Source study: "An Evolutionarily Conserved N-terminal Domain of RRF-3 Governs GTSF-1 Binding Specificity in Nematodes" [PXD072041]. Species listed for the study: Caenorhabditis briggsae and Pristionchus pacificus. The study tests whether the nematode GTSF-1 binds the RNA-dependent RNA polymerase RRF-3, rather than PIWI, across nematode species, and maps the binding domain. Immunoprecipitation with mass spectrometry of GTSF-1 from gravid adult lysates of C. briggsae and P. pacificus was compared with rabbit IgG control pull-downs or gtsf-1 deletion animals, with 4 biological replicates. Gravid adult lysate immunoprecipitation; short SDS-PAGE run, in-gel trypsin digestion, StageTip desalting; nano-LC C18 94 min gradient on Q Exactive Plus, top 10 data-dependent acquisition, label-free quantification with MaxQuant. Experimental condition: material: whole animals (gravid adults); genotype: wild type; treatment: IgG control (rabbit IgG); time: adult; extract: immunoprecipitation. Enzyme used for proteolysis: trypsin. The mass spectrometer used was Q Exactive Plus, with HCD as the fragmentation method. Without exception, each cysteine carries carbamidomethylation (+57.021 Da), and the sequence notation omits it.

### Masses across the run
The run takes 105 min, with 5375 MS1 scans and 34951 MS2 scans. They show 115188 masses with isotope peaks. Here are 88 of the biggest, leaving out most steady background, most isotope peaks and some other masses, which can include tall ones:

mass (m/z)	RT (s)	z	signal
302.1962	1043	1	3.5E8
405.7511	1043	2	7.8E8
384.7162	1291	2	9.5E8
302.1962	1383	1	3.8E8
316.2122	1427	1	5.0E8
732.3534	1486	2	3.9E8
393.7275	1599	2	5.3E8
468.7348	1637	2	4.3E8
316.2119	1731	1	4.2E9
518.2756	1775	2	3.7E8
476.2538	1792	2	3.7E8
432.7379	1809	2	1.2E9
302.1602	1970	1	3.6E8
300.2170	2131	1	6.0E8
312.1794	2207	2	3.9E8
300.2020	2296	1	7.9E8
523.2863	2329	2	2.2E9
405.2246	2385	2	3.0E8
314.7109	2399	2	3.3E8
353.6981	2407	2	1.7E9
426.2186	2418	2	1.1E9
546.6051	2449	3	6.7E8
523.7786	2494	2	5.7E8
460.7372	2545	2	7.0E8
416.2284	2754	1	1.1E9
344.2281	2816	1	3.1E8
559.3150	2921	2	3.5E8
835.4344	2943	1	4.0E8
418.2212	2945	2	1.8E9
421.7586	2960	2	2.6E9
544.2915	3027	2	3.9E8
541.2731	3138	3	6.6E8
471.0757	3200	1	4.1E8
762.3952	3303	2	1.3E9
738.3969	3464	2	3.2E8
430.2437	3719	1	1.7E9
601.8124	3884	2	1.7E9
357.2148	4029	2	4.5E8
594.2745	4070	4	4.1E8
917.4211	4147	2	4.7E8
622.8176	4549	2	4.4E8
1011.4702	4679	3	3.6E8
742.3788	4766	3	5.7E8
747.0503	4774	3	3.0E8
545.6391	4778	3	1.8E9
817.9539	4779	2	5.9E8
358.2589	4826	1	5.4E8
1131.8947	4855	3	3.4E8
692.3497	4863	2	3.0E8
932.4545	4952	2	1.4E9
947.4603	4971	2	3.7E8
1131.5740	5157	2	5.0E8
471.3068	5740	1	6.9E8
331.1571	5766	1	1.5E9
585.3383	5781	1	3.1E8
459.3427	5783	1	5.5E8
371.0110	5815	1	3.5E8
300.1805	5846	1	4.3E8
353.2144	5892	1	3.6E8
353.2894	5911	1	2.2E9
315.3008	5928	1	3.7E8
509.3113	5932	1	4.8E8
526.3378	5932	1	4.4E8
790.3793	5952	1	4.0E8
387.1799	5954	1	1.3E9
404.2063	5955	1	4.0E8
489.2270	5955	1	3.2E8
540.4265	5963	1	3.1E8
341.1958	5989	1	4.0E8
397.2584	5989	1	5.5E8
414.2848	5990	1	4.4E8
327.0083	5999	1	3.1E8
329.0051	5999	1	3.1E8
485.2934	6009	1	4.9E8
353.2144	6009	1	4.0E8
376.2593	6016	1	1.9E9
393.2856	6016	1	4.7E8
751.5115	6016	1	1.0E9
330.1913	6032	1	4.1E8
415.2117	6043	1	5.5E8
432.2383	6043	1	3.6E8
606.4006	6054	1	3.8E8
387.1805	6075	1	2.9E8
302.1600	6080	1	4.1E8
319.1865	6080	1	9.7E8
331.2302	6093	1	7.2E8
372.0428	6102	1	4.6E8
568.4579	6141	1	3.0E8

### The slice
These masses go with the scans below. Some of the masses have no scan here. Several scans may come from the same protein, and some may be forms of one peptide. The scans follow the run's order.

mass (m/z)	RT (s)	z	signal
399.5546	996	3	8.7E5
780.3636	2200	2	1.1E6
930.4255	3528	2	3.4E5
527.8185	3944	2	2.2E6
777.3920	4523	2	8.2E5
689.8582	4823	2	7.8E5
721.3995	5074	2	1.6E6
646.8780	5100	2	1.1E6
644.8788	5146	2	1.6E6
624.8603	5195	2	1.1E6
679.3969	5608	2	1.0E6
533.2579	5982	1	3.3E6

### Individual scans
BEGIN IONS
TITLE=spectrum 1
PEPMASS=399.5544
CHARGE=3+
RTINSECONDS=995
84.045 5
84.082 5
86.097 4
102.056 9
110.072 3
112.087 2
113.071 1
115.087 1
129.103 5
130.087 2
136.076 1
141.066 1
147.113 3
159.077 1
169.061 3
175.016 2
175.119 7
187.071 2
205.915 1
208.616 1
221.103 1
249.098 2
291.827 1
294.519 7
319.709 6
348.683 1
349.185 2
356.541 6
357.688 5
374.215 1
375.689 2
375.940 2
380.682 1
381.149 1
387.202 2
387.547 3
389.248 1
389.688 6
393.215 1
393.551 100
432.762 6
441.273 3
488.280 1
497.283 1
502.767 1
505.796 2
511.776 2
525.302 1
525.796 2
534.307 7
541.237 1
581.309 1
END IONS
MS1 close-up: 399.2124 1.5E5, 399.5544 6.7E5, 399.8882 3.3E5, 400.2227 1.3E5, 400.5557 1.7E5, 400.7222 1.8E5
Proposed sequence: EGESRPPLRR
Assignment confidence: weak, 60%
Other possibilities: -
Protein: Coatomer subunit beta (WBGene00273962, A0A2A6B6E3, Pristionchus pacificus), if the peptide is right
Peak annotations:
84.045 E-H2O immonium
86.097 L/I immonium
102.056 a1
112.087 R-NH3 immonium
159.077 a2
169.061 b2-H2O
175.119 y1
187.071 b2
294.519 y7+++
319.709 y5++
356.541 y9+++
389.248 y6-NH3++
393.551 prec-H2O+++
432.762 y7-NH3++
441.273 y7++
497.283 y8-NH3++
502.767 b9-H2O++
505.796 y8++
511.776 b9++
525.302 y9-H2O++
525.796 y9-NH3++
534.307 y9++
541.237 b5-H2O

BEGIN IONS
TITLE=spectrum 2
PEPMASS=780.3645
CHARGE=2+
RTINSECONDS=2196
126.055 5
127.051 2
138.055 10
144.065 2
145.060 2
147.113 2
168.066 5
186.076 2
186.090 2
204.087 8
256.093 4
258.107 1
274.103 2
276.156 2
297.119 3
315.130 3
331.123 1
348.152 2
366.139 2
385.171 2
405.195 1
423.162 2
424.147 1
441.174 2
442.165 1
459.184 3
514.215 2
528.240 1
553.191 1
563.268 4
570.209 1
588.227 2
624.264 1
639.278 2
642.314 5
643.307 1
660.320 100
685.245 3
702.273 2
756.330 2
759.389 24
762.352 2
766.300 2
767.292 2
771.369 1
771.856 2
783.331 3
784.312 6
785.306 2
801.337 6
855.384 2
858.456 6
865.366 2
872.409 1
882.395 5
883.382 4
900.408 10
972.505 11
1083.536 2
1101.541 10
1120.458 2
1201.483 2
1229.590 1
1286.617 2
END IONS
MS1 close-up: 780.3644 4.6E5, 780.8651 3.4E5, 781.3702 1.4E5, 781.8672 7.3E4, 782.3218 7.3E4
Proposed sequence: GSEGQENVVPGTEEK
Assignment confidence: very strong, 99%
Other possibilities: -
Protein: Coatomer subunit beta (WBGene00273962, A0A2A6B6E3, Pristionchus pacificus)
Peak annotations:
127.051 b2-H2O
145.060 b2
147.113 y1
256.093 b3-H2O
258.107 int(QE)
274.103 b3
276.156 y2
297.119 int(EGQ-H2O)
315.130 int(EGQ)
331.123 b4
385.171 int(PGTE)
405.195 y3
441.174 b5-H2O
459.184 b5
514.215 int(PGTEE)
563.268 y5
570.209 b6-H2O
588.227 b6
642.314 y6-H2O
660.320 y6
685.245 b7-NH3
702.273 b7
759.389 y7
771.856 prec-NH3++
783.331 b8-H2O
784.312 b8-NH3
801.337 b8
858.456 y8
872.409 a9
882.395 b9-H2O
883.382 b9-NH3
900.408 b9
972.505 y9
1083.536 y10-H2O
1101.541 y10
1229.590 y11
1286.617 y12

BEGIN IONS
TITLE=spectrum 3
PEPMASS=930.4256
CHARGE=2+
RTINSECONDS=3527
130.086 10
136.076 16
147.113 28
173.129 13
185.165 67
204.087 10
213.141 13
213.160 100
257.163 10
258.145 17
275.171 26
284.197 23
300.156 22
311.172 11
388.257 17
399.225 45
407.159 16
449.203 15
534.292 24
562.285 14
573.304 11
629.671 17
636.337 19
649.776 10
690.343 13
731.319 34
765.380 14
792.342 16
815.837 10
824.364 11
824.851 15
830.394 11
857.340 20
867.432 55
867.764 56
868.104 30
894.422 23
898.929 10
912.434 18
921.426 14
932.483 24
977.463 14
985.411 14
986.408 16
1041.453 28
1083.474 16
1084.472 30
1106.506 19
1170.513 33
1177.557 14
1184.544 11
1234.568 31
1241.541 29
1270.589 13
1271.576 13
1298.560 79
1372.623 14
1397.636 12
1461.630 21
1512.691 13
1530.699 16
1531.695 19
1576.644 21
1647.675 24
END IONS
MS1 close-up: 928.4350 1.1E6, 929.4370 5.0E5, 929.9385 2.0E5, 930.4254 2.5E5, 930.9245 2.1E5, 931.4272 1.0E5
Proposed sequence: VLADYGAEM[+15.9949]EETM[+15.9949]IQK
Assignment confidence: very strong, 99%
Other possibilities: -
Protein: Coatomer subunit beta (WBGene00273962, A0A2A6B6E3, Pristionchus pacificus)
Peak annotations:
130.086 y1-NH3
136.076 Y immonium
147.113 y1
185.165 a2
213.160 b2
257.163 y2-H2O
258.145 y2-NH3
275.171 y2
284.197 b3
300.156 int(LAD)
388.257 y3
399.225 b4
407.159 int(ADYG)
534.292 a5
562.285 b5
636.337 y5
649.776 y11++
690.343 b7
731.319 y12++
765.380 y6
815.837 y14-NH3++
824.364 y14++
894.422 y7
921.426 prec-H2O++
977.463 y8-CH4SO
1041.453 y8
1106.506 y9-CH4SO
1170.513 y9
1234.568 y11-CH4SO
1241.541 y10
1298.560 y11
1461.630 y12
1576.644 y13
1647.675 y14

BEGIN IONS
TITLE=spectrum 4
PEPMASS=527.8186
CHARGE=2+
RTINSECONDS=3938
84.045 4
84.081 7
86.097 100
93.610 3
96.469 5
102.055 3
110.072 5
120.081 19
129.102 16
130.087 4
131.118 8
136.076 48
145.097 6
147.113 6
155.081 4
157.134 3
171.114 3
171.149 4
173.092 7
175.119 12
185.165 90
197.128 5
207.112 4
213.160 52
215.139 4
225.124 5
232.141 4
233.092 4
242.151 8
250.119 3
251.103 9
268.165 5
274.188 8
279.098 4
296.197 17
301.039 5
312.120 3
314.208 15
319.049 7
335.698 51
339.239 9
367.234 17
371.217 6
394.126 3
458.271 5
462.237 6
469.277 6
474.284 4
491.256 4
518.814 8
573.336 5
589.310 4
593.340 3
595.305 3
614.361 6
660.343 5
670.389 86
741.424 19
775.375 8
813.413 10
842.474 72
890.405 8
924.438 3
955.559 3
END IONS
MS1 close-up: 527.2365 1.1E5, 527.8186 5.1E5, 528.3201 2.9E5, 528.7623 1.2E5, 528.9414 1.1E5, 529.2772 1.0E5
Proposed sequence: VLTAPGLEVR
Assignment confidence: very strong, 99%
Other possibilities: -
Protein: Coatomer subunit beta (WBGene00273962, A0A2A6B6E3, Pristionchus pacificus)
Peak annotations:
84.045 E-H2O immonium
86.097 L/I immonium
102.055 E immonium
145.097 int(TA-CO)
155.081 int(PG)
171.114 int(GL)
173.092 int(TA)
175.119 y1
185.165 a2
197.128 int(LT-H2O)
213.160 b2
215.139 int(LT)
268.165 int(PGL)
274.188 y2
296.197 b3-H2O
314.208 b3
335.698 y6++
367.234 b4-H2O
371.217 y7++
469.277 y9-H2O++
518.814 prec-H2O++
573.336 y5
670.389 y6
741.424 y7
842.474 y8
955.559 y9

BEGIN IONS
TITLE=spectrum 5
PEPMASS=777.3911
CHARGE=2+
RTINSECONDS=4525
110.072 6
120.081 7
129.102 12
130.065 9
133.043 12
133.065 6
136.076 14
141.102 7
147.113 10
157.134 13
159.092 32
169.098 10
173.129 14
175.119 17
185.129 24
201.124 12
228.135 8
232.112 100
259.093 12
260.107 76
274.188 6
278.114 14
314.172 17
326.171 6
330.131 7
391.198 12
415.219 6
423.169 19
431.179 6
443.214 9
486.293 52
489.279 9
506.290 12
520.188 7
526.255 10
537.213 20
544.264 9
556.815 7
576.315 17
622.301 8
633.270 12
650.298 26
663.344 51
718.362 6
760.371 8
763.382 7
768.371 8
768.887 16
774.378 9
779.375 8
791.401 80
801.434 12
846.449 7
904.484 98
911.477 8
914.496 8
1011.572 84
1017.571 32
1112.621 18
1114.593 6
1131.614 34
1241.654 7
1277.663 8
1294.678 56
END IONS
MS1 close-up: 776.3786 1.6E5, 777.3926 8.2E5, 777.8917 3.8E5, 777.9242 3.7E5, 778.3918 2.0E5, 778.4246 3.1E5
Proposed sequence: CVYNLLQSSSGAVR
Assignment confidence: very strong, 99%
Other possibilities: -
Protein: Coatomer subunit beta (WBGene00273962, A0A2A6B6E3, Pristionchus pacificus)
Peak annotations:
133.043 a1
136.076 Y immonium
175.119 y1
228.135 int(NL)
232.112 a2
260.107 b2
274.188 y2
278.114 int(YN)
391.198 int(YNL)
423.169 b3
489.279 y5
520.188 b4-NH3
537.213 b4
576.315 y6
622.301 a5
633.270 b5-NH3
650.298 b5
663.344 y7
763.382 b6
774.378 y8-NH3
791.401 y8
904.484 y9
1017.571 y10
1114.593 y11-NH3
1131.614 y11
1294.678 y12

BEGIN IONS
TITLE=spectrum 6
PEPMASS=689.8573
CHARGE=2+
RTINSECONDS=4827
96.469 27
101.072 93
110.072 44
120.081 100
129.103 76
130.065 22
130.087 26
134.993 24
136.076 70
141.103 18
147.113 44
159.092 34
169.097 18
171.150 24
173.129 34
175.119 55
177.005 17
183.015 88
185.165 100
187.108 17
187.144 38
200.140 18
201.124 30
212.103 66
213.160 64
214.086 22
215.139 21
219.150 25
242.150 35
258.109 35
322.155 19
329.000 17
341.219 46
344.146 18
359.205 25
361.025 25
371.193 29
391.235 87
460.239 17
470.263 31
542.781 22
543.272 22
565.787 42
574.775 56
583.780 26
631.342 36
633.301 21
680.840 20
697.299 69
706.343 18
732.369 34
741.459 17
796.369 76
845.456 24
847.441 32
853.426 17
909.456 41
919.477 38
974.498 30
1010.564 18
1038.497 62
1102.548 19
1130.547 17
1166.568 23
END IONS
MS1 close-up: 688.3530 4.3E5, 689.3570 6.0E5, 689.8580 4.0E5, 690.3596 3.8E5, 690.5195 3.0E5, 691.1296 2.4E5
Proposed sequence: VLQELVM[+15.9949]DIM[+15.9949]R
Assignment confidence: very strong, 99%
Other possibilities: -
Protein: Coatomer subunit beta (WBGene00273962, A0A2A6B6E3, Pristionchus pacificus)
Peak annotations:
101.072 Q immonium
175.119 y1
185.165 a2
213.160 b2
322.155 y2
341.219 b3
371.193 int(LQE)
470.263 b4
574.775 y9-H2O++
583.780 y9++
633.301 y5-CH4SO
697.299 y5
732.369 y6-CH4SO
796.369 y6
845.456 y7-CH4SO
909.456 y7
974.498 y8-CH4SO
1038.497 y8

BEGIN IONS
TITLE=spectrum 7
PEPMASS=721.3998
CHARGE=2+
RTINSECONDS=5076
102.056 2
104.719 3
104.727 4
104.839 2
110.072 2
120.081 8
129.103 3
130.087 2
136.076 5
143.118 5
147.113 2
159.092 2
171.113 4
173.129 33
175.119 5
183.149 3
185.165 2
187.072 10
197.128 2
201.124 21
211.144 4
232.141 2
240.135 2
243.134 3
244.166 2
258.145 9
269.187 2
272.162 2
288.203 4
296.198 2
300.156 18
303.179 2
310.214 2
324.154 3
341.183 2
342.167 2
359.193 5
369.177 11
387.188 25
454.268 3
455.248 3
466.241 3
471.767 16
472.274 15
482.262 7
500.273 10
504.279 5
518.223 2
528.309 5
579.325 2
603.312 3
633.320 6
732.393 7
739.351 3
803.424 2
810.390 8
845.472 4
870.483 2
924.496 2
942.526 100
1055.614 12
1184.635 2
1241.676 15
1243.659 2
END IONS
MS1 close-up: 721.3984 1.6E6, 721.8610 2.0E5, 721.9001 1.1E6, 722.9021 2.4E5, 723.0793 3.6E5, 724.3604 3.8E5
Proposed sequence: SLGELPIVESELR
Assignment confidence: very strong, 99%
Other possibilities: -
Protein: Coatomer subunit beta (WBGene00273962, A0A2A6B6E3, Pristionchus pacificus)
Peak annotations:
102.056 E immonium
143.118 int(LG-CO)
171.113 int(LG)
173.129 a2
175.119 y1
183.149 int(LP-CO)
187.072 int(GE)
201.124 b2
211.144 int(LP)
240.135 b3-H2O
243.134 int(EL)
258.145 b3
288.203 y2
300.156 int(LGE)
310.214 int(PIV)
359.193 a4
369.177 b4-H2O
387.188 b4
471.767 y8++
472.274 a5
482.262 b5-H2O
500.273 b5
504.279 y4
528.309 y9++
633.320 y5
732.393 y6
845.472 y7
942.526 y8
1055.614 y9
1241.676 y11

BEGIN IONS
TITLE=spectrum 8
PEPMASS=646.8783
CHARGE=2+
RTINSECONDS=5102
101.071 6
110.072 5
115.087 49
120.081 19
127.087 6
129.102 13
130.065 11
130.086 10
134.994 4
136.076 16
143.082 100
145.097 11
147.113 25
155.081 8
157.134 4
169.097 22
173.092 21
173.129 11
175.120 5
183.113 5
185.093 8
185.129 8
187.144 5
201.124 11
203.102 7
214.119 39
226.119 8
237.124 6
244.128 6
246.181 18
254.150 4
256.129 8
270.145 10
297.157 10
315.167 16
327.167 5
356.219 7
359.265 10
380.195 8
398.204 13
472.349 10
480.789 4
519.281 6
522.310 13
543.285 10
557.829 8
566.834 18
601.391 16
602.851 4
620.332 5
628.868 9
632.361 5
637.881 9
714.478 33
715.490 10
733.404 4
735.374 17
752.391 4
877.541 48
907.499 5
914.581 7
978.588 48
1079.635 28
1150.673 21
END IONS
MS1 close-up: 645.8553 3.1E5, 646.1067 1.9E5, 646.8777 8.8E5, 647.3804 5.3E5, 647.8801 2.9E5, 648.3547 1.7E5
Proposed sequence: AAATTYIELIVK
Assignment confidence: very strong, 99%
Other possibilities: -
Protein: Coatomer subunit beta (WBGene00273962, A0A2A6B6E3, Pristionchus pacificus)
Peak annotations:
115.087 a2
129.102 y1-H2O
130.086 y1-NH3
136.076 Y immonium
143.082 b2
145.097 int(AT-CO)
147.113 y1
155.081 int(AT-H2O)
173.092 int(AT)
185.093 int(TT-H2O)
203.102 int(TT)
214.119 b3
226.119 int(AAT-H2O)
244.128 int(AAT)
246.181 y2
297.157 b4-H2O
315.167 b4
356.219 int(IEL)
359.265 y3
398.204 b5-H2O
472.349 y4
480.789 y8-H2O++
519.281 int(YIEL)
566.834 y10-H2O++
601.391 y5
602.851 y11-NH3++
714.478 y6
877.541 y7
978.588 y8
1079.635 y9
1150.673 y10

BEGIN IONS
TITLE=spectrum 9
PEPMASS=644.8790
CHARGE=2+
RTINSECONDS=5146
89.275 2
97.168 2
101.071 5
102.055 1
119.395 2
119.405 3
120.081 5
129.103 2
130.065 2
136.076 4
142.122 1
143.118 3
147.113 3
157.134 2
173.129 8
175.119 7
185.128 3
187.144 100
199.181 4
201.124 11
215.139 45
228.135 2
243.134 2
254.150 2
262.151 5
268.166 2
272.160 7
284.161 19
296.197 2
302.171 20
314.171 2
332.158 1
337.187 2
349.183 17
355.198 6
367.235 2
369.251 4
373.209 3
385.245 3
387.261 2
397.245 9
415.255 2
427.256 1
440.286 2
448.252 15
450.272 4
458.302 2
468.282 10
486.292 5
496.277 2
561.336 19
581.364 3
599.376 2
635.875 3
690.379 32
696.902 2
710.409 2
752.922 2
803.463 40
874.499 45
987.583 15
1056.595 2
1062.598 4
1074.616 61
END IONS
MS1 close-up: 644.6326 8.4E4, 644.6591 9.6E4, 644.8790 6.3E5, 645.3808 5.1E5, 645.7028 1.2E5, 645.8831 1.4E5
Proposed sequence: TLSLALELVSSR
Assignment confidence: very strong, 99%
Other possibilities: -
Protein: Coatomer subunit beta (WBGene00273962, A0A2A6B6E3, Pristionchus pacificus)
Peak annotations:
102.055 E immonium
157.134 int(LA-CO)
173.129 int(LS-CO)
175.119 y1
185.128 int(LA)
187.144 a2
201.124 int(LS)
215.139 b2
243.134 int(LE)
254.150 int(SLA-H2O)
262.151 y2
272.160 int(SLA)
284.161 b3-H2O
302.171 b3
314.171 int(ALE)
332.158 y3-NH3
349.183 y3
385.245 int(LSLA)
387.261 a4
397.245 b4-H2O
415.255 b4
427.256 int(LALE)
448.252 y4
468.282 b5-H2O
486.292 b5
561.336 y5
581.364 b6-H2O
599.376 b6
635.875 prec-H2O++
690.379 y6
710.409 b7-H2O
803.463 y7
874.499 y8
987.583 y9
1074.616 y10

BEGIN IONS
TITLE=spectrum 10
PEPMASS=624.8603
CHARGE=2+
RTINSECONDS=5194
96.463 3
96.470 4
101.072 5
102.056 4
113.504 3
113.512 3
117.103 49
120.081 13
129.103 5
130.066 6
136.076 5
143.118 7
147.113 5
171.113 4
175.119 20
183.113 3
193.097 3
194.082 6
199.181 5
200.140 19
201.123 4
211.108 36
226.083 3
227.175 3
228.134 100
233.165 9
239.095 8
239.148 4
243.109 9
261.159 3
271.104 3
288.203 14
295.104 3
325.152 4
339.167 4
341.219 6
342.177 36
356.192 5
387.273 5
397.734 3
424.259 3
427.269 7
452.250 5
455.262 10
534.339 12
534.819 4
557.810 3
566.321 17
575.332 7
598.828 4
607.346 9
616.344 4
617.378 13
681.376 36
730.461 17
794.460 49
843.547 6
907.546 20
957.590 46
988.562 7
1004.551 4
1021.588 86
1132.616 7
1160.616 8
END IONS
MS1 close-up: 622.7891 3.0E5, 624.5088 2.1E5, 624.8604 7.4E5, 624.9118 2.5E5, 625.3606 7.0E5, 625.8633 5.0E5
Proposed sequence: VQNLIM[+15.9949]FVIR
Assignment confidence: very strong, 99%
Other possibilities: -
Protein: Coatomer subunit beta (WBGene00273962, A0A2A6B6E3, Pristionchus pacificus)
Peak annotations:
101.072 Q immonium
120.081 F immonium
175.119 y1
199.181 int(LI-CO)
200.140 a2
211.108 b2-NH3
227.175 int(LI)
228.134 b2
243.109 int(QN)
288.203 y2
325.152 b3-NH3
341.219 int(NLI)
342.177 b3
356.192 int(QNL)
387.273 y3
397.734 y6++
427.269 a4
455.262 b4
534.339 y4
575.332 y9++
616.344 prec-NH3++
617.378 y5-CH4SO
681.376 y5
730.461 y6-CH4SO
794.460 y6
843.547 y7-CH4SO
907.546 y7
957.590 y8-CH4SO
1021.588 y8
1132.616 y9-NH3

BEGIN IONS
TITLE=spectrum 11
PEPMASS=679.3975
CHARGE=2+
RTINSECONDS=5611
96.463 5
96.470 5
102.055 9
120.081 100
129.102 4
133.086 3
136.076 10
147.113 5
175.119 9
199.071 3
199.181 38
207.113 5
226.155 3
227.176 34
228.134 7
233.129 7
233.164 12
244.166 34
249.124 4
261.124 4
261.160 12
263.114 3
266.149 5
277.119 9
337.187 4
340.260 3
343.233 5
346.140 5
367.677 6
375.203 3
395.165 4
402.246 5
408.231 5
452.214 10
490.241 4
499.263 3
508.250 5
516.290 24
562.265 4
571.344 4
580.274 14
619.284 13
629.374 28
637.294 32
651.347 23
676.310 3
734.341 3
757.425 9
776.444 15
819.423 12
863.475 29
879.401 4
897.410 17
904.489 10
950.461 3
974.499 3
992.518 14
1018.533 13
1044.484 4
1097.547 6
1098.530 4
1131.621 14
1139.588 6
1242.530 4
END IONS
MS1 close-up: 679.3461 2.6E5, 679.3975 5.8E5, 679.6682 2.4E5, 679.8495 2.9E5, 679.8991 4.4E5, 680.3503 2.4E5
Proposed sequence: LLLNFWEVVPK
Assignment confidence: very strong, 99%
Other possibilities: -
Protein: Coatomer subunit beta (WBGene00273962, A0A2A6B6E3, Pristionchus pacificus)
Peak annotations:
102.055 E immonium
120.081 F immonium
129.102 y1-H2O
147.113 y1
199.181 a2
226.155 y2-H2O
227.176 b2
244.166 y2
340.260 b3
343.233 y3
375.203 int(LNF)
562.265 int(FWEV)
571.344 y5
757.425 y6
904.489 y7
1018.533 y8
1131.621 y9

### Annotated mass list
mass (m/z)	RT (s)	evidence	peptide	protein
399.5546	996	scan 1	EGESRPPLRR (uncertain)	Coatomer subunit beta (A0A2A6B6E3), if the peptide is right
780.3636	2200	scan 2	GSEGQENVVPGTEEK	Coatomer subunit beta (A0A2A6B6E3)
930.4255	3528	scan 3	VLADYGAEM[+15.9949]EETM[+15.9949]IQK	Coatomer subunit beta (A0A2A6B6E3)
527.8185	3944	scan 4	VLTAPGLEVR	Coatomer subunit beta (A0A2A6B6E3)
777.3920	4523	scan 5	CVYNLLQSSSGAVR	Coatomer subunit beta (A0A2A6B6E3)
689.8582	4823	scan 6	VLQELVM[+15.9949]DIM[+15.9949]R	Coatomer subunit beta (A0A2A6B6E3)
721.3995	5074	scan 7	SLGELPIVESELR	Coatomer subunit beta (A0A2A6B6E3)
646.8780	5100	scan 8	AAATTYIELIVK	Coatomer subunit beta (A0A2A6B6E3)
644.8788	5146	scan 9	TLSLALELVSSR	Coatomer subunit beta (A0A2A6B6E3)
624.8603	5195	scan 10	VQNLIM[+15.9949]FVIR	Coatomer subunit beta (A0A2A6B6E3)
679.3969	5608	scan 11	LLLNFWEVVPK	Coatomer subunit beta (A0A2A6B6E3)
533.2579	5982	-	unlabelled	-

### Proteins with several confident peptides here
- Scans 2, 3, 4, 5, 6, 7, 8, 9, 10 and 11: 10 peptides of Coatomer subunit beta (WBGene00273962, A0A2A6B6E3, Pristionchus pacificus). These scans cover residues 79-88, 101-111, 272-285, 304-315, 341-361, 364-375, 505-532 and 644-659 of its 1000 residues. Scan 1 may belong here too.